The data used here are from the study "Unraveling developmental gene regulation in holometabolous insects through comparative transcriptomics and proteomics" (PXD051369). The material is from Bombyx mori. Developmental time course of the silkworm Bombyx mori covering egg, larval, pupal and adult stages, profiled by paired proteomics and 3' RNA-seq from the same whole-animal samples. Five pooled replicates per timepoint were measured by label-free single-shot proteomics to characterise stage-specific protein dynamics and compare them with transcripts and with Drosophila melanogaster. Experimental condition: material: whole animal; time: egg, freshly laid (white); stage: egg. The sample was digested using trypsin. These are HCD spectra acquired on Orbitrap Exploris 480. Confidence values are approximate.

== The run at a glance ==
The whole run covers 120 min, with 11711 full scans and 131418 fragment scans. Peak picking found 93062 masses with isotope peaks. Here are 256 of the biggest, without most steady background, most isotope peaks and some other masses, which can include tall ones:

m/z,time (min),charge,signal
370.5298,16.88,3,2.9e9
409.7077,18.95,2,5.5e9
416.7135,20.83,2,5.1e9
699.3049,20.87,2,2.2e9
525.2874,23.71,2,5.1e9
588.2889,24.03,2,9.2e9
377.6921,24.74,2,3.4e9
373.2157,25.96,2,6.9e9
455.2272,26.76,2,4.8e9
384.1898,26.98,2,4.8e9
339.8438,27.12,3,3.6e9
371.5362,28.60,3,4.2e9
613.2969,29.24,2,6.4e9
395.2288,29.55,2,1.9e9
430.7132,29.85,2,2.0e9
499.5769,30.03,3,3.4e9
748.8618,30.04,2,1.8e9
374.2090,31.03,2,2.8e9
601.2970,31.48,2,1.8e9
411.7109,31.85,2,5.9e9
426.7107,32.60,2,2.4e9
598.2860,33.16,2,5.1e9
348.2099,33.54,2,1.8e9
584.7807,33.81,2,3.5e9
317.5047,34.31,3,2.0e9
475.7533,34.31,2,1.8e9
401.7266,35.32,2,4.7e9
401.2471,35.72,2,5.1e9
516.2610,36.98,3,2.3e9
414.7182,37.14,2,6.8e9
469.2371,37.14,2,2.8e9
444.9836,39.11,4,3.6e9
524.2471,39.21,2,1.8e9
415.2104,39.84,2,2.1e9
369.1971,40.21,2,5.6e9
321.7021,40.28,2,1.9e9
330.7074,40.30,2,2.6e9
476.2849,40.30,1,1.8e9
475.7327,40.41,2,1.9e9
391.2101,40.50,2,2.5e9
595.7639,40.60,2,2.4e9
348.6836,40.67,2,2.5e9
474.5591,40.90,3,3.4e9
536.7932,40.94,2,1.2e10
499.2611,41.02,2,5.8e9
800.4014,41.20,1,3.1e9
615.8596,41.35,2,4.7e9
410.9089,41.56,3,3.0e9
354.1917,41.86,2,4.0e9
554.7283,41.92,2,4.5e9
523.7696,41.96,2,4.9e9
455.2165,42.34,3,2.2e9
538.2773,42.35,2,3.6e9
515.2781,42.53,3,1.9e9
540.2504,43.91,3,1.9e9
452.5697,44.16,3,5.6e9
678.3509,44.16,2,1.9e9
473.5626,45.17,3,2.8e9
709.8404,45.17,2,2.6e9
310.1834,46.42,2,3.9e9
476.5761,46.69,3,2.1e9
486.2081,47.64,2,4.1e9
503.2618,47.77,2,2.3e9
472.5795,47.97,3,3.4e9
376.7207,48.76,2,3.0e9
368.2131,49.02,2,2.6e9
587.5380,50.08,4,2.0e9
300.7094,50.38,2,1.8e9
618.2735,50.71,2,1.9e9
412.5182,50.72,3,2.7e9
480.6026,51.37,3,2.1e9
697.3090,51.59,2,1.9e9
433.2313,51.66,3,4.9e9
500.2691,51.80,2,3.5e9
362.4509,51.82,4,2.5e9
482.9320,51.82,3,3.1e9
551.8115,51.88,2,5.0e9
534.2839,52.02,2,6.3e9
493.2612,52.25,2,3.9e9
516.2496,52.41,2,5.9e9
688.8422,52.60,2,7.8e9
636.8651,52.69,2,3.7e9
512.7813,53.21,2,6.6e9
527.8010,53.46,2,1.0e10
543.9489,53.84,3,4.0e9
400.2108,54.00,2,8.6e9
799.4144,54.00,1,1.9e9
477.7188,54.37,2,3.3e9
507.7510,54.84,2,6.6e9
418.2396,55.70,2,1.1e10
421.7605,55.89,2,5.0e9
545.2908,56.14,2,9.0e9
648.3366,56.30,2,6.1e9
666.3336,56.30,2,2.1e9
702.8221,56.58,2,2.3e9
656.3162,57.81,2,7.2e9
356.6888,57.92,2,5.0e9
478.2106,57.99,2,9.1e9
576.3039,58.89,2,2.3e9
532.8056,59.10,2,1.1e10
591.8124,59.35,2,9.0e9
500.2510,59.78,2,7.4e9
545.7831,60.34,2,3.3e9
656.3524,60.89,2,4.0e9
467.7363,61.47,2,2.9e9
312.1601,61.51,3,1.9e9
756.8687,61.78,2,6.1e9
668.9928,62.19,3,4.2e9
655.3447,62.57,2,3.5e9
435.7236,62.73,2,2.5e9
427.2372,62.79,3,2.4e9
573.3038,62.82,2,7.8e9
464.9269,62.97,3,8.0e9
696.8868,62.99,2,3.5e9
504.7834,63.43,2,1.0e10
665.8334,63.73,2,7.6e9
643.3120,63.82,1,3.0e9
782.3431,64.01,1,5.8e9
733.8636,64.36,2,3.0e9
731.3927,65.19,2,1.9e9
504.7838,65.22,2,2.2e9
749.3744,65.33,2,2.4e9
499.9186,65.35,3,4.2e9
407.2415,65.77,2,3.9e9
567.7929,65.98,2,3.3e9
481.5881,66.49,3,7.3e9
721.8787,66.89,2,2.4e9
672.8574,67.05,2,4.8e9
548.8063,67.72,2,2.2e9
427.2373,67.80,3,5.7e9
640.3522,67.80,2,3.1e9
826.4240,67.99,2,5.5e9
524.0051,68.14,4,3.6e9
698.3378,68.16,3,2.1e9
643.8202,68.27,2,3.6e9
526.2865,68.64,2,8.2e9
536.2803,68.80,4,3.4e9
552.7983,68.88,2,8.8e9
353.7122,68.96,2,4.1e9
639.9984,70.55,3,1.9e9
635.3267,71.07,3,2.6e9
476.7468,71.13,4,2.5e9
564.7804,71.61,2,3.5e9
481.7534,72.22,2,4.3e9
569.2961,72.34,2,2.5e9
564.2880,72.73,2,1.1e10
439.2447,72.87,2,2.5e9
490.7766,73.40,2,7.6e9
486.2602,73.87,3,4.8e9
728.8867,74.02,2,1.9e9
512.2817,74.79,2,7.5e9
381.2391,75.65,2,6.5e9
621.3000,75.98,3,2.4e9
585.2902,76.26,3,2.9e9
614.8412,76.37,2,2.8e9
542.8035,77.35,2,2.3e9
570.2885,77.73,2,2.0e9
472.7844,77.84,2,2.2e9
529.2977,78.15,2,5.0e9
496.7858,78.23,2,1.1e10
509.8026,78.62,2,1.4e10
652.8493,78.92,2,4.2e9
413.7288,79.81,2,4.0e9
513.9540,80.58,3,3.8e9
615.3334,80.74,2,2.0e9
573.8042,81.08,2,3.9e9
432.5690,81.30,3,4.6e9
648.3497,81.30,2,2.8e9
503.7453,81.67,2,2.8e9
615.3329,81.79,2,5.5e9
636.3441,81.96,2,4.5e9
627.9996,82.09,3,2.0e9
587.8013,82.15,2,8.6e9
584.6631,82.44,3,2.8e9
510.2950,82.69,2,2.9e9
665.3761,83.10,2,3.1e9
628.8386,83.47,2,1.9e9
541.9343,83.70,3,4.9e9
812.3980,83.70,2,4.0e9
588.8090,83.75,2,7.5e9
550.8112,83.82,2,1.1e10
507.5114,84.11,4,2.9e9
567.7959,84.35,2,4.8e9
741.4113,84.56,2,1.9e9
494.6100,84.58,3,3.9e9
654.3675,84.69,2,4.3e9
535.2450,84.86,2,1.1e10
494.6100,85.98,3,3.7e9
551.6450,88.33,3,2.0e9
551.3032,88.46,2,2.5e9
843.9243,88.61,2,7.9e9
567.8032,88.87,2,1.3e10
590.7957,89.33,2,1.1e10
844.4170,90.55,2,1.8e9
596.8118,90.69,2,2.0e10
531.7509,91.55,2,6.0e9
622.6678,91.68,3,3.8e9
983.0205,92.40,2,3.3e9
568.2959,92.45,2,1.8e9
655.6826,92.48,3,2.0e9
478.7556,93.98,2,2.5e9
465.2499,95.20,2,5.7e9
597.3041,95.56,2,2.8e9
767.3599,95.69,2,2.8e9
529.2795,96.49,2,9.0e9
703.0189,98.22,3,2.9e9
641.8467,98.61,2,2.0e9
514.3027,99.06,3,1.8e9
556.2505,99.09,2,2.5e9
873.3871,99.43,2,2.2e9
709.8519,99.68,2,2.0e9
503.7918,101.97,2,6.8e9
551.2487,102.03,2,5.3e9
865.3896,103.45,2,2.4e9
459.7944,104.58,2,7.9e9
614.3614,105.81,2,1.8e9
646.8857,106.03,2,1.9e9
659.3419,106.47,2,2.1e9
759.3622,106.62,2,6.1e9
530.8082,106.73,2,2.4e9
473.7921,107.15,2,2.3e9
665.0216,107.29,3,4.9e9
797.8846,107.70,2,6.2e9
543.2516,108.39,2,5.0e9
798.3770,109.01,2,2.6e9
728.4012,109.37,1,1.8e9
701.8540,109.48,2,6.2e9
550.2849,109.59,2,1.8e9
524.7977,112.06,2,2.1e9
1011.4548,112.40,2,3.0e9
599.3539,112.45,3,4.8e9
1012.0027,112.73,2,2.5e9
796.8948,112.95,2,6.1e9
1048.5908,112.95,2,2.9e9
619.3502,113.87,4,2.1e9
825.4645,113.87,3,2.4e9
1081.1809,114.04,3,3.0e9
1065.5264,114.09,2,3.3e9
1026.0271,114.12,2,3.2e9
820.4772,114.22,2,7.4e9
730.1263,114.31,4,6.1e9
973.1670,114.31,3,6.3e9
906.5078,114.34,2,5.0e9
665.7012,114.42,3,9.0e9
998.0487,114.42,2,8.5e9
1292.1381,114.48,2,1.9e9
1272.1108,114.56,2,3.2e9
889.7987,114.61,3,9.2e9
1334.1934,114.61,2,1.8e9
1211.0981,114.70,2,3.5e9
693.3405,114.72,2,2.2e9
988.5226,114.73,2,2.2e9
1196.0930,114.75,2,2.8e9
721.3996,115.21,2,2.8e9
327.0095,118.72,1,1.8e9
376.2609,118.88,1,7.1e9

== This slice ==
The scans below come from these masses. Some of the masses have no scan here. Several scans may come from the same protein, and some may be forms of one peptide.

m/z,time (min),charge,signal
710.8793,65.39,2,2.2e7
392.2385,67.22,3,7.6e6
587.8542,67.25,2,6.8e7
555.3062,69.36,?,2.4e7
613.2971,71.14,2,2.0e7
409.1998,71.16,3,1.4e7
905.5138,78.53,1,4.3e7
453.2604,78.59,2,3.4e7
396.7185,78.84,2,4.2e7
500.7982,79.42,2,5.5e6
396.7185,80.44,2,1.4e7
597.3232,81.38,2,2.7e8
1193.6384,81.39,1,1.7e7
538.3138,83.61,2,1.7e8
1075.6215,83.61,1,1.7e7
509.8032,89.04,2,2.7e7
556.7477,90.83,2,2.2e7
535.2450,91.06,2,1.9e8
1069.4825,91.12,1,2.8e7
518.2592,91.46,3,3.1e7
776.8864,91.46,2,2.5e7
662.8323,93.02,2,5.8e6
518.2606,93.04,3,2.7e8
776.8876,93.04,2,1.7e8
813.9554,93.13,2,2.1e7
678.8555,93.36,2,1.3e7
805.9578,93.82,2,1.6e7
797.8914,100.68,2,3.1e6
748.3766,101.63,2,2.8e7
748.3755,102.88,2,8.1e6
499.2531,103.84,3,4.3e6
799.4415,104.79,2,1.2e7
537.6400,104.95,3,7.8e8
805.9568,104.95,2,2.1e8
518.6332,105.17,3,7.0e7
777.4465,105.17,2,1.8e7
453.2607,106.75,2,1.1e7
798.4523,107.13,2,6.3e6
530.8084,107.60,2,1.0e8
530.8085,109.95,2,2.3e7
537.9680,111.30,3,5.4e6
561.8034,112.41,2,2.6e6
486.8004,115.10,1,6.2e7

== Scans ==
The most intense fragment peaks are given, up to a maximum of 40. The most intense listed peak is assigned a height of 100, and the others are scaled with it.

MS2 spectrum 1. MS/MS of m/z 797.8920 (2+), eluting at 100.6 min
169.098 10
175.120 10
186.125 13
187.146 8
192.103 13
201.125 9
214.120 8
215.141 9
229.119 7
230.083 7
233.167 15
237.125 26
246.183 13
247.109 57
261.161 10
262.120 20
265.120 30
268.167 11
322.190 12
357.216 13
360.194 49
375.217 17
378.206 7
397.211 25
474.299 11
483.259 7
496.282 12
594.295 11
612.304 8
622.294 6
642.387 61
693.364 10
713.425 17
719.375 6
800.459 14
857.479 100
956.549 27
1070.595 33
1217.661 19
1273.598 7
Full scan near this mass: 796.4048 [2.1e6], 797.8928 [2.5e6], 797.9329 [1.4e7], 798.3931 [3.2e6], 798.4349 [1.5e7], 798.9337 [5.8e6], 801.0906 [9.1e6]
Suggested sequence: no reliable match

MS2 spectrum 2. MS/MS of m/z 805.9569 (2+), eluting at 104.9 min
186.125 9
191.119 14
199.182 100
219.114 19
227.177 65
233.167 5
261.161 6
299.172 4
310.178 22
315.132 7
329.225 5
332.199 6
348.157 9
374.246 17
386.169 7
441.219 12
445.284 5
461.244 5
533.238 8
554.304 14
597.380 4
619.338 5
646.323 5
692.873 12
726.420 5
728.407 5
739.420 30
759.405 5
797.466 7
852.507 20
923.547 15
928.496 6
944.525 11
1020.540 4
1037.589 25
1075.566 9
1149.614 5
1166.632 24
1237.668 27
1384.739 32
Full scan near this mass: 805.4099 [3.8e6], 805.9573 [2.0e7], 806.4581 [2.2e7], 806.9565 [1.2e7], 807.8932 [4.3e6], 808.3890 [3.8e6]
Suggested sequence: LIFAENAIK(cam)LMYK (prob. 90%)
From: Low molecular mass lipoprotein 3 (LP3, Q00802) (or a close relative)
Ions assigned:
191.119	internal-FA-CO
199.182	a2
219.114	internal-FA
227.177	b2
233.167	internal-IF-CO
261.161	internal-IF
299.172	internal-NAI
310.178	y2
315.132	internal-AEN
332.199	internal-IFA
348.157	internal-FAE
374.246	b3
386.169	internal-AENA
441.219	y3
445.284	b4
461.244	internal-IFAE
554.304	y4
619.338	y10^2+
692.873	y11^2+
739.420	y5
759.405	b7
852.507	y6
923.547	y7
1037.589	y8
1149.614	y9-NH3
1166.632	y9
1237.668	y10
1384.739	y11

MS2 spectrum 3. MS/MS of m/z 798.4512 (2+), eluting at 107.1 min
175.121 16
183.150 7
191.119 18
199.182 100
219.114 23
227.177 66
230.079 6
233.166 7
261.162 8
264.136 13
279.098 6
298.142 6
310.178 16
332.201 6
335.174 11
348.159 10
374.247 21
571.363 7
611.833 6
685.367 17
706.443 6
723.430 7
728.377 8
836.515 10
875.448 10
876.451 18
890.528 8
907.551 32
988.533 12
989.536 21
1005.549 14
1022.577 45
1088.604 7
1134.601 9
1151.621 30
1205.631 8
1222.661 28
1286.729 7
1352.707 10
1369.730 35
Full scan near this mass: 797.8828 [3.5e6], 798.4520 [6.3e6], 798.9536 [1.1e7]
Suggested sequence: none found

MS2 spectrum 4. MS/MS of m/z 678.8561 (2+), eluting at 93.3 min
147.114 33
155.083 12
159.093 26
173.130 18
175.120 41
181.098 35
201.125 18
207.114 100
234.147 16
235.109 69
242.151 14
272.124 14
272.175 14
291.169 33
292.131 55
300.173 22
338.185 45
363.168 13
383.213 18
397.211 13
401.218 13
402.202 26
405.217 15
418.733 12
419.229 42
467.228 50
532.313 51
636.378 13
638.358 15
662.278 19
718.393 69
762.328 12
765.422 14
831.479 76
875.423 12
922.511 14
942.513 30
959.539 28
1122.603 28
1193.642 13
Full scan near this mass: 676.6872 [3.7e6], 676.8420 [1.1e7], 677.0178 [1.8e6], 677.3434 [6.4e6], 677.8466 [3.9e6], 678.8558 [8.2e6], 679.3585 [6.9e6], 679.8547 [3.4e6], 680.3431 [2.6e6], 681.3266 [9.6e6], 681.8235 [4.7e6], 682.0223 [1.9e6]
Suggested sequence: YAYQLWLQGSK (prob. 99%)
From: Low molecular mass lipoprotein 3 (LP3, Q00802) (or a close relative)
Ions assigned:
147.114	y1
159.093	immonium W
207.114	a2
234.147	y2
235.109	b2
242.151	internal-QL
291.169	y3
292.131	internal-YQ
300.173	internal-LW
363.168	internal-AYQ
401.218	y4-H2O
402.202	y4-NH3
405.217	internal-YQL
419.229	y4
532.313	y5
718.393	y6
831.479	y7
942.513	y8-NH3
959.539	y8
1122.603	y9
1193.642	y10

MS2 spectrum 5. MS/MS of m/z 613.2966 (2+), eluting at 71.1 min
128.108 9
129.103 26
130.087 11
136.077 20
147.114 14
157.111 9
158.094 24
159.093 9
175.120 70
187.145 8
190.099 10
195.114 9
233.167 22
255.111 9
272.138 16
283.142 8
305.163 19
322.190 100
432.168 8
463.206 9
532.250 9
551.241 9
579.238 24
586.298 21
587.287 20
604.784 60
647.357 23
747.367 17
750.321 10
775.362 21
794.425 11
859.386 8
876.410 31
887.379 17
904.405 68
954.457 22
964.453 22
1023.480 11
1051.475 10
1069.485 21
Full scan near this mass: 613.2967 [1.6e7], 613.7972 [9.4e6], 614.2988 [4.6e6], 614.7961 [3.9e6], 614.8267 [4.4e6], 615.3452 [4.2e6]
Suggested sequence: RDC(cam)FPVEFR (prob. 99%)
From: Low molecular mass lipoprotein 3 (LP3, Q00802) (or a close relative)
Ions assigned:
157.111	y1-H2O
158.094	y1-NH3
175.120	y1
255.111	b2-NH3
272.138	b2
305.163	y2-NH3
322.190	y2
432.168	b3
551.241	a4
579.238	b4
604.784	precursor-NH3^2+
647.357	y5
747.367	a6
775.362	b6
794.425	y6
876.410	a7
887.379	b7-NH3
904.405	b7
954.457	y7
1023.480	a8
1051.475	b8
1069.485	y8

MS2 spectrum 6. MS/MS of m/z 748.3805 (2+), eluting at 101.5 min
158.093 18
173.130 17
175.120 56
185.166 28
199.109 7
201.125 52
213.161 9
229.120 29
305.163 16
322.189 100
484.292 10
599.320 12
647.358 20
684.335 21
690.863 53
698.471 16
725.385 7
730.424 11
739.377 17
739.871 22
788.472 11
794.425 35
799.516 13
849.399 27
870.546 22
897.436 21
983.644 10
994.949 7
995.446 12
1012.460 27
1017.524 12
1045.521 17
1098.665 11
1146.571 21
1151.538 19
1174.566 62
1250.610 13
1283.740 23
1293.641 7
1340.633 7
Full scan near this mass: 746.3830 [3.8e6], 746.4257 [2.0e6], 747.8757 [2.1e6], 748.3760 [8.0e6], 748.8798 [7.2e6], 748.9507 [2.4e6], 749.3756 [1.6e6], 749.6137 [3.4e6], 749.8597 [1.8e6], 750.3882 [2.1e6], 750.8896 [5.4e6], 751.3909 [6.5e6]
Compared with scan 5, the neutral mass is about 270.17 Da heavier. Shared peaks include that scan's y1, y2, y5 and y6. Shifted by that mass: that scan's b4 to 849.399 (b7 here), b6 to 1045.521 (b9 here), b7 to 1174.566 (b10 here).
Suggested sequence: DIVRDCFPVEFR (prob. 90%)
From: Low molecular mass lipoprotein 3 (LP3, Q00802) (or a close relative)
Ions assigned:
158.093	y1-NH3
175.120	y1
185.166	internal-IV-CO
201.125	a2
213.161	internal-IV
229.120	b2
305.163	y2-NH3
322.189	y2
484.292	b4
599.320	b5
647.358	y5
690.863	y11^2+
739.377	precursor-H2O^2+
739.871	precursor-NH3^2+
794.425	y6
849.399	b7
897.436	y7
995.446	y8-NH3
1012.460	y8
1017.524	a9
1045.521	b9
1146.571	a10
1151.538	y9-NH3
1174.566	b10
1250.610	y10-NH3

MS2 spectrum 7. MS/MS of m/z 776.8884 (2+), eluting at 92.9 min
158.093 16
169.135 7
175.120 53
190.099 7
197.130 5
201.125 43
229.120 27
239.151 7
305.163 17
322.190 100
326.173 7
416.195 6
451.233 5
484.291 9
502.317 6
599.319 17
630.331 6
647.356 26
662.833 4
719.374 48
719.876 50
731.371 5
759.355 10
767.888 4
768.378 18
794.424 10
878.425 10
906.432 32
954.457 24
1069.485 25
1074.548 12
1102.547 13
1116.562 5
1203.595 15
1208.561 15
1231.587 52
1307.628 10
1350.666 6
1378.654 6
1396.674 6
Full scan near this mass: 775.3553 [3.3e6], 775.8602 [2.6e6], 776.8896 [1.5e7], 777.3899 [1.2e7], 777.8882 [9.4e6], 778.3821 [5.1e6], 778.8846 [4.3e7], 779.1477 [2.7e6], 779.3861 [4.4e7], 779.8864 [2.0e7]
Compared with scan 6, this peptide measures about 57.02 Da heavier. Shared peaks include that scan's b2, b4, b5, y1, y2, y5 and y6. Shifted by that mass, divided by the ion's charge: that scan's b9 to 1102.547, b10 to 1231.587, y7 to 954.457, y8 to 1069.485, y11^2+ to 719.374.
Suggested sequence: DIVRDC(cam)FPVEFR (prob. 99%)
From: Low molecular mass lipoprotein 3 (LP3, Q00802) (or a close relative)
Ions assigned:
158.093	y1-NH3
169.135	internal-PV-CO
175.120	y1
197.130	internal-PV
201.125	a2
229.120	b2
305.163	y2-NH3
322.190	y2
326.173	internal-PVE
451.233	y3
484.291	b4
599.319	b5
630.331	y5-NH3
647.356	y5
662.833	y10^2+
719.374	y11^2+
719.876	y11^2+ isotope
759.355	b6
767.888	precursor-H2O^2+
768.378	precursor-NH3^2+
794.424	y6
954.457	y7
1069.485	y8
1074.548	a9
1102.547	b9
1203.595	a10
1208.561	y9-NH3
1231.587	b10
1307.628	y10-NH3
1350.666	a11
1378.654	b11

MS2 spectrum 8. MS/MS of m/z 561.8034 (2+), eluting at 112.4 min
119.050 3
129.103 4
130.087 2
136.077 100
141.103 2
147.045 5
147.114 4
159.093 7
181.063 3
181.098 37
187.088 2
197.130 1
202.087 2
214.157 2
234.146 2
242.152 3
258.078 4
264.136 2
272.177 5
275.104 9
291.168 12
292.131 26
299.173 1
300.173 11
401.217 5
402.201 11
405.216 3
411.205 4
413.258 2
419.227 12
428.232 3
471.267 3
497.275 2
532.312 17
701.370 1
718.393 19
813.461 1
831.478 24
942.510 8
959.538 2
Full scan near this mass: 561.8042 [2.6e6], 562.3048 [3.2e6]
Against scan 4, this peptide measures about 234.11 Da lighter. Shared peaks include scan 4's y1, y2, y3, y4, y5, y6, y7 and y8.
Suggested sequence: YQLWLQGSK (prob. 99%)
From: Low molecular mass lipoprotein 3 (LP3, Q00802) (or a close relative)
Ions assigned:
129.103	y1-H2O
130.087	y1-NH3
136.077	immonium Y
147.114	y1
159.093	immonium W
214.157	internal-QL-CO
234.146	y2
242.152	internal-QL
264.136	a2
272.177	internal-LW-CO
275.104	b2-NH3
291.168	y3
292.131	b2
299.173	internal-LQG
300.173	internal-LW
401.217	y4-H2O
402.201	y4-NH3
405.216	b3
413.258	internal-LWL
419.227	y4
428.232	internal-QLW
471.267	y8-H2O^2+
532.312	y5
701.370	y6-NH3
718.393	y6
813.461	y7-H2O
831.478	y7
942.510	y8-NH3
959.538	y8

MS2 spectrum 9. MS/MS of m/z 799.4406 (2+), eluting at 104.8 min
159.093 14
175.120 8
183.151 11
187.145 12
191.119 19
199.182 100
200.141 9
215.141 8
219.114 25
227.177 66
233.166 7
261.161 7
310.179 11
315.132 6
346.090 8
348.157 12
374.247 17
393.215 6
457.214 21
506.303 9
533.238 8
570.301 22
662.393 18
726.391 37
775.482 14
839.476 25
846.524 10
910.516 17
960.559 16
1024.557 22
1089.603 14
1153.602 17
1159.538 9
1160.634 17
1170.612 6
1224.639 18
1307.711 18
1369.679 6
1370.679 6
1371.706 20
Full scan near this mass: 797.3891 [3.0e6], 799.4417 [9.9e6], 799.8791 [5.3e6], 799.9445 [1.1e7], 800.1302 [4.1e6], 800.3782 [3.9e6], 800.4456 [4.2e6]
Compared with scan 2, the neutral mass is about 13.03 Da lighter. Shared peaks include scan 2's b2, b3 and y2. Shifted by that mass: scan 2's y5 to 726.391, y6 to 839.476, y7 to 910.516, y8 to 1024.557, y9 to 1153.602.
Suggested sequence: LIFAENAIK(fo)LM(ox)YK (prob. 90%)
From: Low molecular mass lipoprotein 3 (LP3, Q00802) (or a close relative)
Ions assigned:
191.119	internal-FA-CO
199.182	a2
219.114	internal-FA
227.177	b2
233.166	internal-IF-CO
261.161	internal-IF
310.179	y2
315.132	internal-AEN
348.157	internal-FAE
374.247	b3
393.215	y3-CH4SO
457.214	y3
506.303	y4-CH4SO
570.301	y4
662.393	y5-CH4SO
726.391	y5
775.482	y6-CH4SO
839.476	y6
910.516	y7
960.559	y8-CH4SO
1024.557	y8
1089.603	y9-CH4SO
1153.602	y9
1160.634	y10-CH4SO
1224.639	y10
1307.711	y11-CH4SO
1371.706	y11

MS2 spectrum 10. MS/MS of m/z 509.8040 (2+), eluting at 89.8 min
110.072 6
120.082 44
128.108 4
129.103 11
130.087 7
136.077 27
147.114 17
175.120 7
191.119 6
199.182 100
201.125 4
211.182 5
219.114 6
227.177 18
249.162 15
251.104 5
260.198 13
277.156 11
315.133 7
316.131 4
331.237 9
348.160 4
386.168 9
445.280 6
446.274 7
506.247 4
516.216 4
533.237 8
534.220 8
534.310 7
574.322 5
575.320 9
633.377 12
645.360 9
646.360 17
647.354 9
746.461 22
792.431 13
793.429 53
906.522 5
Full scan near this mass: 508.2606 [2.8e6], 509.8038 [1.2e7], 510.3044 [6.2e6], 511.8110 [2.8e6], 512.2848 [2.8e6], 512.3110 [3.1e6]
Compared with scan 2, the neutral mass is about 592.31 Da lighter. Shared peaks include that scan's b2 and b4. Moved by the same mass: that scan's y5 to 147.114 (y1 here), y6 to 260.198 (y2 here), y7 to 331.237 (y3 here), y10 to 645.360 (y6 here), y11 to 792.431 (y7 here).
Suggested sequence: LIFAENAIK (prob. 99%)
From: Low molecular mass lipoprotein 3 (LP3, Q00802) (or a close relative)
Ions assigned:
120.082	immonium F
129.103	y1-H2O
130.087	y1-NH3
147.114	y1
191.119	internal-FA-CO
199.182	a2
219.114	internal-FA
227.177	b2
260.198	y2
315.133	internal-AEN
331.237	y3
348.160	internal-FAE
386.168	internal-AENA
445.280	b4
574.322	b5
645.360	y6
792.431	y7

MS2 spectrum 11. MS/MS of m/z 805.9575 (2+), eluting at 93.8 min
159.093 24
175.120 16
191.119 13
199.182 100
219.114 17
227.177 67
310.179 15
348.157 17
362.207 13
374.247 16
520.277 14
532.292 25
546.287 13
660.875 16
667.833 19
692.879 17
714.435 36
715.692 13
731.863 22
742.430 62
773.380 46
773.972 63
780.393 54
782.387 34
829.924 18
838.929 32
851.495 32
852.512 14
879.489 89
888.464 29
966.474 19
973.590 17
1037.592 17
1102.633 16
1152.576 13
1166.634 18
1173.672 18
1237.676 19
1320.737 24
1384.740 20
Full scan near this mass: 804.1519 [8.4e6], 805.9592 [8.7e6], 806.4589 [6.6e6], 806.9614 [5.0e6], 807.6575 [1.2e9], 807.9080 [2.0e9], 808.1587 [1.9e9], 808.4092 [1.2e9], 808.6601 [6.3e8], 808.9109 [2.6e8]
Suggested sequence: LIFAENAIK(cam)LMYK (prob. 40%) or LIFAENAIKLM(cam)YK (prob. 30%)
The fragments leave the site open.
From: Low molecular mass lipoprotein 3 (LP3, Q00802) (or a close relative), if the peptide is right
Ions assigned for the leading candidate:
199.182	a2
227.177	b2
310.179	y2
348.157	internal-FAE
374.247	b3
692.879	y11^2+
852.512	y6
1037.592	y8
1166.634	y9
1237.676	y10
1384.740	y11

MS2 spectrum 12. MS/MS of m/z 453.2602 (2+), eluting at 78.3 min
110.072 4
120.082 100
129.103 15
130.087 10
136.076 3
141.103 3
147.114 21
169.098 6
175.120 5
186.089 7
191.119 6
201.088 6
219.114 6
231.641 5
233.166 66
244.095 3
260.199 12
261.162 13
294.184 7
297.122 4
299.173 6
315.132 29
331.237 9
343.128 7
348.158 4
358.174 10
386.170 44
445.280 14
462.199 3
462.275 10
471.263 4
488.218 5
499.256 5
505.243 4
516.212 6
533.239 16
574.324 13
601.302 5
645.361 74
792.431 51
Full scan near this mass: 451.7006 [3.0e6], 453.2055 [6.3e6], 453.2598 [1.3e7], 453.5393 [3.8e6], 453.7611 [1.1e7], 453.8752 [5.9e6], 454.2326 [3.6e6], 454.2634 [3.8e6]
Against scan 10, the neutral mass is about 113.09 Da lighter. Shared peaks include that scan's y1, y2, y3, y6 and y7.
Suggested sequence: IFAENAIK (prob. 99%)
From: Low molecular mass lipoprotein 3 (LP3, Q00802) (or a close relative)
Ions assigned:
120.082	immonium F
129.103	y1-H2O
130.087	y1-NH3
147.114	y1
186.089	internal-NA
191.119	internal-FA-CO
201.088	internal-AE
219.114	internal-FA
233.166	a2
244.095	internal-EN
260.199	y2
261.162	b2
297.122	internal-AEN-H2O
299.173	internal-NAI
315.132	internal-AEN
331.237	y3
348.158	internal-FAE
386.170	internal-AENA
445.280	y4
462.199	internal-FAEN
574.324	y5
645.361	y6
792.431	y7

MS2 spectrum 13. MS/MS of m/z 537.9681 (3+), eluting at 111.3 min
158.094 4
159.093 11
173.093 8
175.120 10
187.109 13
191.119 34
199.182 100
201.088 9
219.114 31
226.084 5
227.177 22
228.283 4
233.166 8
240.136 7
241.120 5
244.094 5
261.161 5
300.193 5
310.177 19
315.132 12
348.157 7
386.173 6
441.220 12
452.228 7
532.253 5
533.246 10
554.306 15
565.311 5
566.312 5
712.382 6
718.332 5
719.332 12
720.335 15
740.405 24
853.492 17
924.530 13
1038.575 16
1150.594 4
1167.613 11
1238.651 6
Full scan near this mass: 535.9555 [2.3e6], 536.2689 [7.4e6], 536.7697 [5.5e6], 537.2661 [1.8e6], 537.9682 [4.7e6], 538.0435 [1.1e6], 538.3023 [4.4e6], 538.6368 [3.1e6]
Relative to scan 2, this peptide measures about 0.98 Da heavier. Recurring here: scan 2's b2, y2, y3 and y4. Shifted by that mass: scan 2's y5 to 740.405, y6 to 853.492, y7 to 924.530, y8 to 1038.575, y9 to 1167.613.
Suggested sequence: LIFAENAIK(cm)LMYK (prob. 75%)
From: Low molecular mass lipoprotein 3 (LP3, Q00802) (or a close relative), if the peptide is right
Ions assigned:
173.093	internal-AE-CO
191.119	internal-FA-CO
199.182	a2
201.088	internal-AE
219.114	internal-FA
226.084	internal-EN-H2O
227.177	b2
233.166	internal-IF-CO
244.094	internal-EN
261.161	internal-IF
300.193	internal-IK(cm)
310.177	y2
315.132	internal-AEN
348.157	internal-FAE
441.220	y3
554.306	y4
740.405	y5
853.492	y6
924.530	y7
1038.575	y8
1150.594	y9-NH3
1167.613	y9
1238.651	y10

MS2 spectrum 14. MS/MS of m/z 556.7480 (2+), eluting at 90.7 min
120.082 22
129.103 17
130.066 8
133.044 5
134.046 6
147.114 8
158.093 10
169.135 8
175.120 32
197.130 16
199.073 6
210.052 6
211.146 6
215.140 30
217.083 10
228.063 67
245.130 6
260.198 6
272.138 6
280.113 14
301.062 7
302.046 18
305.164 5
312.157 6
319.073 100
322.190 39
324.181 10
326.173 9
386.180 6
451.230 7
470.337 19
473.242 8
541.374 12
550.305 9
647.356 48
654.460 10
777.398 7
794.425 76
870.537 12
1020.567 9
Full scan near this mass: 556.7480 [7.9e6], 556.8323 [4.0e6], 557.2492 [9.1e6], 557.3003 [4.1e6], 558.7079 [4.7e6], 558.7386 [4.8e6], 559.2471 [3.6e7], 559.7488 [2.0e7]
Relative to scan 5, the neutral mass is about 113.10 Da lighter. Shared peaks include that scan's y1, y2, y5 and y6. Shifted by that mass: scan 5's b3 to 319.073 (b2 here).
Suggested sequence: (carb)-DC(cam)FPVEFR (prob. 80%)
From: Low molecular mass lipoprotein 3 (LP3, Q00802) (or a close relative), if the peptide is right
Ions assigned:
120.082	immonium F
133.044	immonium C(cam)
158.093	y1-NH3
169.135	internal-PV-CO
175.120	y1
197.130	internal-PV
245.130	internal-FP
301.062	b2-H2O
305.164	y2-NH3
319.073	b2
322.190	y2
324.181	y5^2+
326.173	internal-PVE
451.230	y3
473.242	internal-FPVE
550.305	y4
647.356	y5
777.398	y6-NH3
794.425	y6

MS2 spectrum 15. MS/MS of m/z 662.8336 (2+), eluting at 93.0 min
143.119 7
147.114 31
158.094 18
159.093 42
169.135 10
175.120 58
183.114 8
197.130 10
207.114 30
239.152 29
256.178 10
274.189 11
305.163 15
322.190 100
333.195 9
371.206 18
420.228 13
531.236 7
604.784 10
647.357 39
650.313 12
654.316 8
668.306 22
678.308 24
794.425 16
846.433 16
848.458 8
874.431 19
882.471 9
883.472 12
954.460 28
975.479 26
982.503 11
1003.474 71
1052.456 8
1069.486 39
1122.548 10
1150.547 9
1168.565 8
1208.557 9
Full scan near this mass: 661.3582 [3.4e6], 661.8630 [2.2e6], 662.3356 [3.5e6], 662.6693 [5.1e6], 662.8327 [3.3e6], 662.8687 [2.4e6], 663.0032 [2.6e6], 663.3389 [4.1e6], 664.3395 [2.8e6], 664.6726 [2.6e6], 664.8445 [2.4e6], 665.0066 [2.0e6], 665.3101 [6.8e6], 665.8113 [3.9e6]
Relative to scan 5, this peptide measures about 99.07 Da heavier. Recurring here: that scan's y1, y2, y5, y6, y7 and y8. Shifted by that mass: that scan's b2 to 371.206 (b3 here), b3 to 531.236 (b4 here), b4 to 678.308 (b5 here), b6 to 874.431 (b7 here), b7 to 1003.474 (b8 here).
Suggested sequence: VRDC(cam)FPVEFR (prob. 99%)
From: Low molecular mass lipoprotein 3 (LP3, Q00802) (or a close relative)
Ions assigned:
158.094	y1-NH3
169.135	internal-PV-CO
175.120	y1
197.130	internal-PV
239.152	b2-NH3
256.178	b2
305.163	y2-NH3
322.190	y2
371.206	b3
531.236	b4
604.784	y9-NH3^2+
647.357	y5
650.313	a5
654.316	precursor-NH3^2+
678.308	b5
794.425	y6
846.433	a7
874.431	b7
954.460	y7
975.479	a8
1003.474	b8
1052.456	y8-NH3
1069.486	y8
1122.548	a9
1150.547	b9
1208.557	y9-NH3

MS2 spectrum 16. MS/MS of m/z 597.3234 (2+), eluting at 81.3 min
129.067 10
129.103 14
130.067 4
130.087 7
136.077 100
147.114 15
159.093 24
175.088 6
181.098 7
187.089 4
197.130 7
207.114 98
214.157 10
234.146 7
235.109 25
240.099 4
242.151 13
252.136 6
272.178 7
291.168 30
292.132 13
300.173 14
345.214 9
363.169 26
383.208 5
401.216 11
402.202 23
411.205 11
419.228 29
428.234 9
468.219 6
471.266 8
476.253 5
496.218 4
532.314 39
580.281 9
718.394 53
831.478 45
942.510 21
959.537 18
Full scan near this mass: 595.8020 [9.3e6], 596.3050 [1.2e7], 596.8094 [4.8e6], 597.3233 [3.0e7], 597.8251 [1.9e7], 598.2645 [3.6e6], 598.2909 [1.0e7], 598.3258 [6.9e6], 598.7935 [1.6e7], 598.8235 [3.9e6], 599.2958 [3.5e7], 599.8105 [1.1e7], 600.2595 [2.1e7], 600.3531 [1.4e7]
Relative to scan 8, this peptide measures about 71.04 Da heavier. The peaks in common include that scan's y1, y2, y3, y4, y5, y6, y7 and y8. Shifted by that mass: scan 8's b2 to 363.169 (b3 here), b3 to 476.253 (b4 here).
Suggested sequence: AYQLWLQGSK (prob. 99%)
From: Low molecular mass lipoprotein 3 (LP3, Q00802) (or a close relative)
Ions assigned:
129.103	y1-H2O
130.087	y1-NH3
136.077	immonium Y
147.114	y1
159.093	immonium W
207.114	a2
214.157	internal-QL-CO
234.146	y2
235.109	b2
242.151	internal-QL
272.178	internal-LW-CO
291.168	y3
292.132	internal-YQ
300.173	internal-LW
363.169	b3
401.216	y4-H2O
402.202	y4-NH3
419.228	y4
428.234	internal-QLW
471.266	y8-H2O^2+
476.253	b4
532.314	y5
718.394	y6
831.478	y7
942.510	y8-NH3
959.537	y8

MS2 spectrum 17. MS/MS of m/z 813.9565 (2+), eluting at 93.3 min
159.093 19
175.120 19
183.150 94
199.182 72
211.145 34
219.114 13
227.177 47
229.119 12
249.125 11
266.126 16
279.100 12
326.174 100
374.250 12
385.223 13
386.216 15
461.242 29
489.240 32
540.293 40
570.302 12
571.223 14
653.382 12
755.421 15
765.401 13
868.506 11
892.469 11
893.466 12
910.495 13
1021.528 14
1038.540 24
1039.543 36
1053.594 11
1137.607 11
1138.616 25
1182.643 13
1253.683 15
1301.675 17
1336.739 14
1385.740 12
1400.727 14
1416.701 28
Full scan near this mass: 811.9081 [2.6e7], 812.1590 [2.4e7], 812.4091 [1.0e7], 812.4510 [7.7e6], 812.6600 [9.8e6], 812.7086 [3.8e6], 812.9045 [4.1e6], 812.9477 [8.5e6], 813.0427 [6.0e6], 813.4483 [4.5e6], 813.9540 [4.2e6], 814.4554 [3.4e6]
Relative to scan 2, this peptide measures about 16.00 Da heavier. Shared peaks include scan 2's b2 and b3. Moved by the same mass: scan 2's y4 to 570.302, y5 to 755.421, y6 to 868.506, y8 to 1053.594, y9 to 1182.643.
Suggested sequence: LIFAENAIK(cam)LM(ox)YK (prob. 90%)
From: Low molecular mass lipoprotein 3 (LP3, Q00802) (or a close relative)
Ions assigned:
199.182	a2
227.177	b2
374.250	b3
461.242	internal-IFAE
570.302	y4
755.421	y5
868.506	y6
1053.594	y8
1182.643	y9
1253.683	y10
1336.739	y11-CH4SO
1400.727	y11

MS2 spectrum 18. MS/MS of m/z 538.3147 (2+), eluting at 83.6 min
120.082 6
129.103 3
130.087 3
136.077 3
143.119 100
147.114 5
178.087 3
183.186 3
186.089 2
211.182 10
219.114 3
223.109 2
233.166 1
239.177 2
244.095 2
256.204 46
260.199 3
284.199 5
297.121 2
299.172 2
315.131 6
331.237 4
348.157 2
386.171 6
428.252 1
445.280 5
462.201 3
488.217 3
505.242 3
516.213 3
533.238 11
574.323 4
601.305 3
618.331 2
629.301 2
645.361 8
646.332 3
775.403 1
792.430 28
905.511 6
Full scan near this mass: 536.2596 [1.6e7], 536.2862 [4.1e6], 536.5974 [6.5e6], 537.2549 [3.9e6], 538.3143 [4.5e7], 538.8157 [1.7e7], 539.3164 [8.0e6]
Compared with scan 10, this peptide measures about 57.02 Da heavier. The peaks in common include scan 10's y1, y2, y3, y6 and y7. Shifted by that mass: scan 10's b2 to 284.199.
Suggested sequence: (cam)-LIFAENAIK (prob. 90%)
From: Low molecular mass lipoprotein 3 (LP3, Q00802) (or a close relative)
Ions assigned:
120.082	immonium F
129.103	y1-H2O
130.087	y1-NH3
143.119	a1
147.114	y1
186.089	internal-NA
219.114	internal-FA
244.095	internal-EN
256.204	a2
260.199	y2
284.199	b2
297.121	internal-AEN-H2O
299.172	internal-NAI
315.131	internal-AEN
331.237	y3
348.157	internal-FAE
386.171	internal-AENA
428.252	y4-NH3
445.280	y4
462.201	internal-FAEN
574.323	y5
645.361	y6
775.403	y7-NH3
792.430	y7
905.511	y8

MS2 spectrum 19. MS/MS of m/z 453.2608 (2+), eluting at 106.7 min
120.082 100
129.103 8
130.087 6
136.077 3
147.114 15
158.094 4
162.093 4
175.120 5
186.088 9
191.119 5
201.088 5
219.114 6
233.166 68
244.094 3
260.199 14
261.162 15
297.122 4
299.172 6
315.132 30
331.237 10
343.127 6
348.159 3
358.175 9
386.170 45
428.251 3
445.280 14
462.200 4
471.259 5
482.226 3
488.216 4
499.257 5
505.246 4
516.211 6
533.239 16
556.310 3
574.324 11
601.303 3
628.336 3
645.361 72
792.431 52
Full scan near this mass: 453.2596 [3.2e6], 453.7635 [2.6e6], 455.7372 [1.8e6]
The same precursor as scan 12, but 28 min later. The peaks in common include that scan's b2, y1, y2, y3, y4, y5, y6 and y7.
Suggested sequence: IFAENAIK (prob. 99%)
From: Low molecular mass lipoprotein 3 (LP3, Q00802) (or a close relative)
Ions assigned:
120.082	immonium F
129.103	y1-H2O
130.087	y1-NH3
147.114	y1
158.094	internal-NA-CO
186.088	internal-NA
191.119	internal-FA-CO
201.088	internal-AE
219.114	internal-FA
233.166	a2
244.094	internal-EN
260.199	y2
261.162	b2
297.122	internal-AEN-H2O
299.172	internal-NAI
315.132	internal-AEN
331.237	y3
348.159	internal-FAE
386.170	internal-AENA
428.251	y4-NH3
445.280	y4
462.200	internal-FAEN
556.310	y5-H2O
574.324	y5
628.336	y6-NH3
645.361	y6
792.431	y7

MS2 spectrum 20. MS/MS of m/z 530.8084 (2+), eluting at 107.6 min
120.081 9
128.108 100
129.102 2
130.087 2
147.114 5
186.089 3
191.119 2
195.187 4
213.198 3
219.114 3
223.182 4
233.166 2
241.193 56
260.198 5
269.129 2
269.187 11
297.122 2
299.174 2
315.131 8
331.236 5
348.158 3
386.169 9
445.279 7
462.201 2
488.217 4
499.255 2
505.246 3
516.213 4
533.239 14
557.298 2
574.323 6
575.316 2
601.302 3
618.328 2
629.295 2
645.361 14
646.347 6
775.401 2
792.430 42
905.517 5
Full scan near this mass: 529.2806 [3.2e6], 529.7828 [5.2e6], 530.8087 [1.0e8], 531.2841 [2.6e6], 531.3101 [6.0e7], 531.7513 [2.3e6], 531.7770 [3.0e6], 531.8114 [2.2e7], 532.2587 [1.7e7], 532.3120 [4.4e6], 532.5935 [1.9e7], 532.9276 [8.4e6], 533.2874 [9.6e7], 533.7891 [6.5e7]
Against scan 18, the neutral mass is about 15.01 Da lighter. Recurring here: scan 18's y1, y2, y3, y4, y5, y6, y7 and y8. Shifted by that mass: scan 18's b2 to 269.187.
Suggested sequence: (ac)-LIFAENAIK (prob. 85%)
From: Low molecular mass lipoprotein 3 (LP3, Q00802) (or a close relative)
Ions assigned:
120.081	immonium F
128.108	a1
129.102	y1-H2O
130.087	y1-NH3
147.114	y1
186.089	internal-NA
191.119	internal-FA-CO
219.114	internal-FA
241.193	a2
260.198	y2
269.187	b2
297.122	internal-AEN-H2O
299.174	internal-NAI
315.131	internal-AEN
331.236	y3
348.158	internal-FAE
386.169	internal-AENA
445.279	y4
462.201	internal-FAEN
557.298	y5-NH3
574.323	y5
645.361	y6
775.401	y7-NH3
792.430	y7
905.517	y8

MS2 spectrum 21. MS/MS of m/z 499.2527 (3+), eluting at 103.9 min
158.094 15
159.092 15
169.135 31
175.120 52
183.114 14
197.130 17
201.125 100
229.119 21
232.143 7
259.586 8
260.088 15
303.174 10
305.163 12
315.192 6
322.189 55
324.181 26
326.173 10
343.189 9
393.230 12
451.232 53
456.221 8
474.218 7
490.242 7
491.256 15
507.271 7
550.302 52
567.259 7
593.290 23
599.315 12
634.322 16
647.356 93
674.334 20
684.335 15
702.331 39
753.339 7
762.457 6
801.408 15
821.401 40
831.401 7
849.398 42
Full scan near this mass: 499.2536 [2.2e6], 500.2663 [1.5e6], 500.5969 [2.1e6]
The same neutral mass as scan 6, at another charge, but 2 min later. Shared peaks include scan 6's b2, b5, b7, y1, y2 and y5.
Suggested sequence: DIVRDCFPVEFR (prob. 99%)
From: Low molecular mass lipoprotein 3 (LP3, Q00802) (or a close relative)
Ions assigned:
158.094	y1-NH3
169.135	internal-PV-CO
175.120	y1
197.130	internal-PV
201.125	a2
229.119	b2
305.163	y2-NH3
322.189	y2
324.181	y5^2+
326.173	internal-PVE
451.232	y3
474.218	internal-VRDC
550.302	y4
599.315	b5
634.322	y10^2+
647.356	y5
674.334	a6
702.331	b6
821.401	a7
849.398	b7

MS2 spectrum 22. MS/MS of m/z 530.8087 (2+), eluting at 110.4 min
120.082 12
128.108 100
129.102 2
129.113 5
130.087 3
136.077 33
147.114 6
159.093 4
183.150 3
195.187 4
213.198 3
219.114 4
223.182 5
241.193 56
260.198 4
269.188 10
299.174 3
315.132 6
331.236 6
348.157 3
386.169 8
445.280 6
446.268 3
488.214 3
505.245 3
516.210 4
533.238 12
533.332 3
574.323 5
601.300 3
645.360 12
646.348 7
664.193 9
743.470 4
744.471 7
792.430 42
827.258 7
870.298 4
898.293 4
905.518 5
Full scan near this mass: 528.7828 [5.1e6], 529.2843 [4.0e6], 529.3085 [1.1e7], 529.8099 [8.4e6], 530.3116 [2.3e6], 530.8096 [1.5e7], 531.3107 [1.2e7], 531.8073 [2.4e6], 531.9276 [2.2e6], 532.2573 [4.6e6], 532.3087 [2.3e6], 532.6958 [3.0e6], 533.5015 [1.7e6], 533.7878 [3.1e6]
The same precursor as scan 20, but 3 min later. Recurring here: that scan's y1, y2, y3, y4, y5, y6, y7 and y8.
Suggested sequence: (ac)-LIFAENAIK (prob. 85%)
From: Low molecular mass lipoprotein 3 (LP3, Q00802) (or a close relative)
Ions assigned:
120.082	immonium F
128.108	a1
129.102	y1-H2O
129.113	a1 isotope
130.087	y1-NH3
147.114	y1
219.114	internal-FA
241.193	a2
260.198	y2
269.188	b2
299.174	internal-NAI
315.132	internal-AEN
331.236	y3
348.157	internal-FAE
386.169	internal-AENA
445.280	y4
574.323	y5
645.360	y6
792.430	y7
905.518	y8

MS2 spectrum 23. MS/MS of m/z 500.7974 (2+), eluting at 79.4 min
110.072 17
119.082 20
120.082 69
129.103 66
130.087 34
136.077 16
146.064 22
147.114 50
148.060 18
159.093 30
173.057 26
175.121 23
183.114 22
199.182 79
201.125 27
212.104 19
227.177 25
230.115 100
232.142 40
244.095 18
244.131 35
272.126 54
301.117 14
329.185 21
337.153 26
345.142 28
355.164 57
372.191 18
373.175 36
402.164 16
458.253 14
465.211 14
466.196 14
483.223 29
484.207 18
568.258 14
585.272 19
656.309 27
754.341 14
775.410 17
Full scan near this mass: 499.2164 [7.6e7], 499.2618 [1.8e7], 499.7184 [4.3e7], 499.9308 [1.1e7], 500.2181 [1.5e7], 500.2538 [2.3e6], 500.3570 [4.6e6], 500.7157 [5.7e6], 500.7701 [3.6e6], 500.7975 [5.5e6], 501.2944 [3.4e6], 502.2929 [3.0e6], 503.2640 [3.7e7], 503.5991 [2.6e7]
Suggested sequence: no confident match

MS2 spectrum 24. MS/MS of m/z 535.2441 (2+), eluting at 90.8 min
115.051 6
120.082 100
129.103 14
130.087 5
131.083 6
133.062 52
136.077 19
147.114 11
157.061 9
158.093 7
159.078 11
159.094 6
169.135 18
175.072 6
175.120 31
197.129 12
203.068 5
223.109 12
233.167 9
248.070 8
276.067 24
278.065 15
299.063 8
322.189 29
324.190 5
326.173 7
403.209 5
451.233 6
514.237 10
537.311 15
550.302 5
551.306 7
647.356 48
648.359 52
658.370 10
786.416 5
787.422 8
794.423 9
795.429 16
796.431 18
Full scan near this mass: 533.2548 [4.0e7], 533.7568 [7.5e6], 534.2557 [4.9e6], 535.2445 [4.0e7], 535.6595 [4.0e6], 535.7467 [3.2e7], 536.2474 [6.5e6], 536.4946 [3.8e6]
Against scan 5, this peptide measures about 156.11 Da lighter. Shared peaks include that scan's y1, y2, y5 and y6. Moved by the same mass: that scan's b3 to 276.067 (b2 here).
Suggested sequence: DC(cam)FPVEFR (prob. 99%)
From: Low molecular mass lipoprotein 3 (LP3, Q00802) (or a close relative)
Ions assigned:
120.082	immonium F
158.093	y1-NH3
169.135	internal-PV-CO
175.120	y1
197.129	internal-PV
248.070	a2
276.067	b2
322.189	y2
326.173	internal-PVE
451.233	y3
550.302	y4
647.356	y5
794.423	y6

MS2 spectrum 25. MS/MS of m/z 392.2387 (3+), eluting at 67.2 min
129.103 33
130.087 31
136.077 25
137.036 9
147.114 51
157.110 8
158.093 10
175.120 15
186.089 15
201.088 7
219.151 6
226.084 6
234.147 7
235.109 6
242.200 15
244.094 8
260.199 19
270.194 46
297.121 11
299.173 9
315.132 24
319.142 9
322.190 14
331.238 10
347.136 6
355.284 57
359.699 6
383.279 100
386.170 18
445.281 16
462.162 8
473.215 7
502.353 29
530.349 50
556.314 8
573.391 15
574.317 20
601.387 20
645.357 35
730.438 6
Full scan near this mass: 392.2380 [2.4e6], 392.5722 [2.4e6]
Compared with scan 18, this peptide measures about 99.08 Da heavier. Recurring here: scan 18's y1, y2, y3, y4 and y6. Moved by the same mass: scan 18's b2 to 383.279 (b3 here).
Suggested sequence: RLIFAENAIK (prob. 99%)
From: Low molecular mass lipoprotein 3 (LP3, Q00802) (or a close relative)
Ions assigned:
129.103	y1-H2O
130.087	y1-NH3
147.114	y1
158.093	internal-NA-CO
186.089	internal-NA
201.088	internal-AE
226.084	internal-EN-H2O
242.200	a2
244.094	internal-EN
260.199	y2
270.194	b2
297.121	internal-AEN-H2O
299.173	internal-NAI
315.132	internal-AEN
331.238	y3
355.284	a3
383.279	b3
386.170	internal-AENA
445.281	y4
502.353	a4
530.349	b4
556.314	y5-H2O
573.391	a5
601.387	b5
645.357	y6

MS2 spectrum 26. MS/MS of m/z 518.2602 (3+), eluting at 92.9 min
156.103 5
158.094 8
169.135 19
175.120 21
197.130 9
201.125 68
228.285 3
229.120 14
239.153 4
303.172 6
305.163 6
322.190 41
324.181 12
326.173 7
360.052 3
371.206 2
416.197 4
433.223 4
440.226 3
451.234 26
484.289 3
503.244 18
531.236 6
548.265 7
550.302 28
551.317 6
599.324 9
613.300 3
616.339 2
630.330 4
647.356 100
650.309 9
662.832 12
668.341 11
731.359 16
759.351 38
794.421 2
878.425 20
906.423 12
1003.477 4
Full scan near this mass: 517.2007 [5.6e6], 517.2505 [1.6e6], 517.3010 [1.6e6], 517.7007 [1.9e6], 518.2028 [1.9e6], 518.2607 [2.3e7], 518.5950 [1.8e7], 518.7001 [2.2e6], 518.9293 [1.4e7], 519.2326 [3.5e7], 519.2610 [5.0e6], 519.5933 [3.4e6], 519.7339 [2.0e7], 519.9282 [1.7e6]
Same neutral mass as scan 7, in a different charge state and at about the same time. Shared peaks include that scan's b5, b6, y1, y2, y3, y5, y6 and y10^2+.
Suggested sequence: DIVRDC(cam)FPVEFR (prob. 99%)
From: Low molecular mass lipoprotein 3 (LP3, Q00802) (or a close relative)
Ions assigned:
158.094	y1-NH3
169.135	internal-PV-CO
175.120	y1
197.130	internal-PV
201.125	a2
229.120	b2
305.163	y2-NH3
322.190	y2
324.181	y5^2+
326.173	internal-PVE
371.206	internal-VRD
433.223	y3-H2O
451.234	y3
484.289	b4
531.236	internal-VRDC(cam)
550.302	y4
599.324	b5
613.300	y9^2+
630.330	y5-NH3
647.356	y5
662.832	y10^2+
731.359	a6
759.351	b6
794.421	y6
878.425	a7
906.423	b7
1003.477	b8

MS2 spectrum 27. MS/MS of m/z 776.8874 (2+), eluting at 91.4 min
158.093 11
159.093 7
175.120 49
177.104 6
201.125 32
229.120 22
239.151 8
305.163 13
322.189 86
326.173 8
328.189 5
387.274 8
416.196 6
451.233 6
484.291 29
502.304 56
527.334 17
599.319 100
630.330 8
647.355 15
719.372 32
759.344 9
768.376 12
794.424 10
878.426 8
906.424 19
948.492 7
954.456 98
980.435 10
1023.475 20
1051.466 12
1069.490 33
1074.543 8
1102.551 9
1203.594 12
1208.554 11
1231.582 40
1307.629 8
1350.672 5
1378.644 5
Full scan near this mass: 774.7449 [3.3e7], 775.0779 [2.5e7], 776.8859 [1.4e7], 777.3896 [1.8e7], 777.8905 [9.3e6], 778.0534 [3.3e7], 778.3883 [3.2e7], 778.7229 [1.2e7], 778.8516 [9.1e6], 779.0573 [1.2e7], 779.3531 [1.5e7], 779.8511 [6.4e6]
The same neutral mass as scan 26, at another charge. Recurring here: that scan's b5, b6, b7, y1, y2, y3, y5 and y6.
Suggested sequence: DIVRDC(cam)FPVEFR (prob. 99%)
From: Low molecular mass lipoprotein 3 (LP3, Q00802) (or a close relative)
Ions assigned:
158.093	y1-NH3
175.120	y1
201.125	a2
229.120	b2
305.163	y2-NH3
322.189	y2
326.173	internal-PVE
328.189	b3
451.233	y3
484.291	b4
599.319	b5
630.330	y5-NH3
647.355	y5
719.372	y11^2+
759.344	b6
768.376	precursor-NH3^2+
794.424	y6
878.426	a7
906.424	b7
954.456	y7
1051.466	y8-H2O
1069.490	y8
1074.543	a9
1102.551	b9
1203.594	a10
1208.554	y9-NH3
1231.582	b10
1307.629	y10-NH3
1378.644	b11

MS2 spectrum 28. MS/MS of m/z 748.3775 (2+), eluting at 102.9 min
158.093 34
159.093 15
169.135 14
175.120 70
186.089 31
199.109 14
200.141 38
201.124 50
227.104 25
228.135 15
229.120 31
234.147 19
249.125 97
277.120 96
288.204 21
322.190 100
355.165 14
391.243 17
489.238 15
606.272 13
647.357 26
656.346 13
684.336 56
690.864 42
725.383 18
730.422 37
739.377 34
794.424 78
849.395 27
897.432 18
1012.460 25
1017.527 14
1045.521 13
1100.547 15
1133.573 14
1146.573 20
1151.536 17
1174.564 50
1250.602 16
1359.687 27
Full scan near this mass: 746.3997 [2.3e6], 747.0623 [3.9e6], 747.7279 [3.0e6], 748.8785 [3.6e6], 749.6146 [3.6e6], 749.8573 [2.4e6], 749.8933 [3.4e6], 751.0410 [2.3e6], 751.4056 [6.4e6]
The same neutral mass as scan 21, at another charge. The peaks in common include scan 21's b2, b7, y1, y2 and y5.
Suggested sequence: DIVRDCFPVEFR (prob. 99%)
From: Low molecular mass lipoprotein 3 (LP3, Q00802) (or a close relative)
Ions assigned:
158.093	y1-NH3
175.120	y1
201.124	a2
229.120	b2
249.125	internal-EF-CO
277.120	internal-EF
322.190	y2
647.357	y5
690.864	y11^2+
739.377	precursor-H2O^2+
794.424	y6
849.395	b7
897.432	y7
1012.460	y8
1017.527	a9
1045.521	b9
1146.573	a10
1151.536	y9-NH3
1174.564	b10
1250.602	y10-NH3

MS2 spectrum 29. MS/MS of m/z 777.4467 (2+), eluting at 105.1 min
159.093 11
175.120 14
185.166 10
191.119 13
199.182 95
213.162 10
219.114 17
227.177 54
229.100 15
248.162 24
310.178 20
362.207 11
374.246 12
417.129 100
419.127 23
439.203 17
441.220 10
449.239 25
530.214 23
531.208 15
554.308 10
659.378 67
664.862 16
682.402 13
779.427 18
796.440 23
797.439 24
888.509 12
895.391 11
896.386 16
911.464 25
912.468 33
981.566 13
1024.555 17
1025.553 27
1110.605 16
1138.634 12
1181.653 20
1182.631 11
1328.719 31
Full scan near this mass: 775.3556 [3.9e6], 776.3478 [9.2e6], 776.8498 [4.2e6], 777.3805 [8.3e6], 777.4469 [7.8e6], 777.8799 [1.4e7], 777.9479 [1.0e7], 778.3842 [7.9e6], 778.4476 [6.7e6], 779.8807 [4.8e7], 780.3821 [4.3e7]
Relative to scan 2, this peptide measures about 57.02 Da lighter. Recurring here: scan 2's b2, b3, y2, y3 and y4. Moved by the same mass: that scan's y5 to 682.402.
Suggested sequence: LIFAENAIKLMYK (prob. 99%)
From: Low molecular mass lipoprotein 3 (LP3, Q00802) (or a close relative)
Ions assigned:
199.182	a2
227.177	b2
310.178	y2
374.246	b3
441.220	y3
554.308	y4
682.402	y5

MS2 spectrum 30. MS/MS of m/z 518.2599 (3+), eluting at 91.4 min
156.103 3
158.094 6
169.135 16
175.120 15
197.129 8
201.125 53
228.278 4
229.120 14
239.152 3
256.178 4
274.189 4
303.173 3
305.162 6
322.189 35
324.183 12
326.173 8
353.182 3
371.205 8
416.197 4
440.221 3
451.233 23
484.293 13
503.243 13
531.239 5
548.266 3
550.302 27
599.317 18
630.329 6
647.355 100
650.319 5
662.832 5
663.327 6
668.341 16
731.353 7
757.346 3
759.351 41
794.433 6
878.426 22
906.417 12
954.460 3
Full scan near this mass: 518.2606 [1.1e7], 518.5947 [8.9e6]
The same precursor as scan 26. The peaks in common include scan 26's y1, y2, y3, y4, y5, y5^2+, y6 and y10^2+.
Suggested sequence: DIVRDC(cam)FPVEFR (prob. 99%)
From: Low molecular mass lipoprotein 3 (LP3, Q00802) (or a close relative)
Ions assigned:
158.094	y1-NH3
169.135	internal-PV-CO
175.120	y1
197.129	internal-PV
201.125	a2
229.120	b2
256.178	internal-VR
305.162	y2-NH3
322.189	y2
324.183	y5^2+
326.173	internal-PVE
371.205	internal-VRD
451.233	y3
484.293	b4
531.239	internal-VRDC(cam)
550.302	y4
599.317	b5
630.329	y5-NH3
647.355	y5
662.832	y10^2+
731.353	a6
759.351	b6
794.433	y6
878.426	a7
906.417	b7
954.460	y7

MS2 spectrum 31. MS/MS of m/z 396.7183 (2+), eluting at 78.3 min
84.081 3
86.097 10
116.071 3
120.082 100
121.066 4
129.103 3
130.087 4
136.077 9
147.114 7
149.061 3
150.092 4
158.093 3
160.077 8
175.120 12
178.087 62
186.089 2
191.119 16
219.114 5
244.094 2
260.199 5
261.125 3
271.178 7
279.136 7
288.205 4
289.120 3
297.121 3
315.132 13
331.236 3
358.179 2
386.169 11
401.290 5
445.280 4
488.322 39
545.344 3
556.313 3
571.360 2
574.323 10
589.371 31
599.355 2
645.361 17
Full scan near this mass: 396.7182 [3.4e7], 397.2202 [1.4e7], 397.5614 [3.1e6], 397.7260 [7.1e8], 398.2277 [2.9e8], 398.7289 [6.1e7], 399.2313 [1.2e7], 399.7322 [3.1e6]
Against scan 12, the neutral mass is about 113.08 Da lighter. The peaks in common include that scan's y1, y2, y3, y4, y5 and y6.
Suggested sequence: FAENAIK (prob. 99%)
From: Low molecular mass lipoprotein 3 (LP3, Q00802) (or a close relative)
Ions assigned:
84.081	immonium K-NH3
86.097	immonium L/I
120.082	immonium F
129.103	y1-H2O
130.087	y1-NH3
147.114	y1
158.093	internal-NA-CO
186.089	internal-NA
191.119	a2
219.114	b2
244.094	internal-EN
260.199	y2
297.121	internal-AEN-H2O
315.132	internal-AEN
331.236	y3
386.169	internal-AENA
445.280	y4
556.313	y5-H2O
574.323	y5
645.361	y6

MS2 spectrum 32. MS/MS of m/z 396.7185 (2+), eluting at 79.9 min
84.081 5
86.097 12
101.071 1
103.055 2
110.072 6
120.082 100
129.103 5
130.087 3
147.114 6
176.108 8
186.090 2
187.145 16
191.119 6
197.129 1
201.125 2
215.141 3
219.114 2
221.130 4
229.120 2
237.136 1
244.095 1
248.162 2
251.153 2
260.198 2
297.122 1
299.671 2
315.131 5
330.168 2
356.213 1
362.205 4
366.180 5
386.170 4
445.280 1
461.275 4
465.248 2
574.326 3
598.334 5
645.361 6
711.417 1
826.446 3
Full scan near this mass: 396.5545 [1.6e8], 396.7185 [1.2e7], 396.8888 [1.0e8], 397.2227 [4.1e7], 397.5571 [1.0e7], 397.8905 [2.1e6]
The same precursor as scan 31, but 2 min later. Recurring here: scan 31's b2, y1, y2, y4, y5 and y6.
Suggested sequence: FAENAIK (prob. 80%)
From: Low molecular mass lipoprotein 3 (LP3, Q00802) (or a close relative), if the peptide is right
Ions assigned:
84.081	immonium K-NH3
86.097	immonium L/I
120.082	immonium F
129.103	y1-H2O
130.087	y1-NH3
147.114	y1
186.090	internal-NA
191.119	a2
219.114	b2
244.095	internal-EN
260.198	y2
297.122	internal-AEN-H2O
315.131	internal-AEN
386.170	internal-AENA
445.280	y4
574.326	y5
645.361	y6

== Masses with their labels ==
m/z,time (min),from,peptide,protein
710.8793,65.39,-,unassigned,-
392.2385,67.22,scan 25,RLIFAENAIK,LP3 (or a close relative)
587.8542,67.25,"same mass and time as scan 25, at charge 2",RLIFAENAIK,LP3 (or a close relative)
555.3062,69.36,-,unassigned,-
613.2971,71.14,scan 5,RDC(cam)FPVEFR,LP3 (or a close relative)
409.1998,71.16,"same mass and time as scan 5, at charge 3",RDC(cam)FPVEFR,LP3 (or a close relative)
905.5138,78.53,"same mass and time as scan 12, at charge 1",IFAENAIK,LP3 (or a close relative)
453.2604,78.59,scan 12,IFAENAIK,LP3 (or a close relative)
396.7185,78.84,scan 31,FAENAIK,LP3 (or a close relative)
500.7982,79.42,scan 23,unassigned,-
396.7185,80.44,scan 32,FAENAIK (uncertain),"LP3 (or a close relative), if the peptide is right"
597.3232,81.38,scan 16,AYQLWLQGSK,LP3 (or a close relative)
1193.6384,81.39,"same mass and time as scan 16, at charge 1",AYQLWLQGSK,LP3 (or a close relative)
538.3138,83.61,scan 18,(cam)-LIFAENAIK,LP3 (or a close relative)
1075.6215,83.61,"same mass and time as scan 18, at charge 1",(cam)-LIFAENAIK,LP3 (or a close relative)
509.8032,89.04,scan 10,LIFAENAIK,LP3 (or a close relative)
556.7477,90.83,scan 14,(carb)-DC(cam)FPVEFR (uncertain),"LP3 (or a close relative), if the peptide is right"
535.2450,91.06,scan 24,DC(cam)FPVEFR,LP3 (or a close relative)
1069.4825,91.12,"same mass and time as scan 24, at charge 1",DC(cam)FPVEFR,LP3 (or a close relative)
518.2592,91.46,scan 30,DIVRDC(cam)FPVEFR,LP3 (or a close relative)
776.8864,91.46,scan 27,DIVRDC(cam)FPVEFR,LP3 (or a close relative)
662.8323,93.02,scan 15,VRDC(cam)FPVEFR,LP3 (or a close relative)
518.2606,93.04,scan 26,DIVRDC(cam)FPVEFR,LP3 (or a close relative)
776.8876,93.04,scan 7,DIVRDC(cam)FPVEFR,LP3 (or a close relative)
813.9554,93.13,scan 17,LIFAENAIK(cam)LM(ox)YK,LP3 (or a close relative)
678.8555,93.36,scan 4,YAYQLWLQGSK,LP3 (or a close relative)
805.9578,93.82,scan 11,LIFAENAIK(cam)LMYK (only a guess),"LP3 (or a close relative), if the peptide is right"
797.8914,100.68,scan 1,unassigned,-
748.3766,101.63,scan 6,DIVRDCFPVEFR,LP3 (or a close relative)
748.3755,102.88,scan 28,DIVRDCFPVEFR,LP3 (or a close relative)
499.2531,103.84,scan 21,DIVRDCFPVEFR,LP3 (or a close relative)
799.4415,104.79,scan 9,LIFAENAIK(fo)LM(ox)YK,LP3 (or a close relative)
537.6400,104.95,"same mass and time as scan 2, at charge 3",LIFAENAIK(cam)LMYK,LP3 (or a close relative)
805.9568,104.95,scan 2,LIFAENAIK(cam)LMYK,LP3 (or a close relative)
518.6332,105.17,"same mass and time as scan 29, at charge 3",LIFAENAIKLMYK,LP3 (or a close relative)
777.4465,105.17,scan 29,LIFAENAIKLMYK,LP3 (or a close relative)
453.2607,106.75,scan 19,IFAENAIK,LP3 (or a close relative)
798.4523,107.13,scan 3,unassigned,-
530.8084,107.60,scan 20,(ac)-LIFAENAIK,LP3 (or a close relative)
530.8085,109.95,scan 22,(ac)-LIFAENAIK,LP3 (or a close relative)
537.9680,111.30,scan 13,LIFAENAIK(cm)LMYK (uncertain),"LP3 (or a close relative), if the peptide is right"
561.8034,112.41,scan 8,YQLWLQGSK,LP3 (or a close relative)
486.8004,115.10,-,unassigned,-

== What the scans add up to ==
- Scans 2, 4, 5, 6, 7, 8, 9, 10, 12, 15, 16, 17, 18, 19, 20, 21, 22, 24, 25, 26, 27, 28, 29, 30 and 31: 12 peptides of Low molecular mass lipoprotein 3 (LP3, Q00802). These scans cover residues 77-112 of its 256 residues. Each could also come from a close relative. Scans 11, 13, 14 and 32 may belong here too.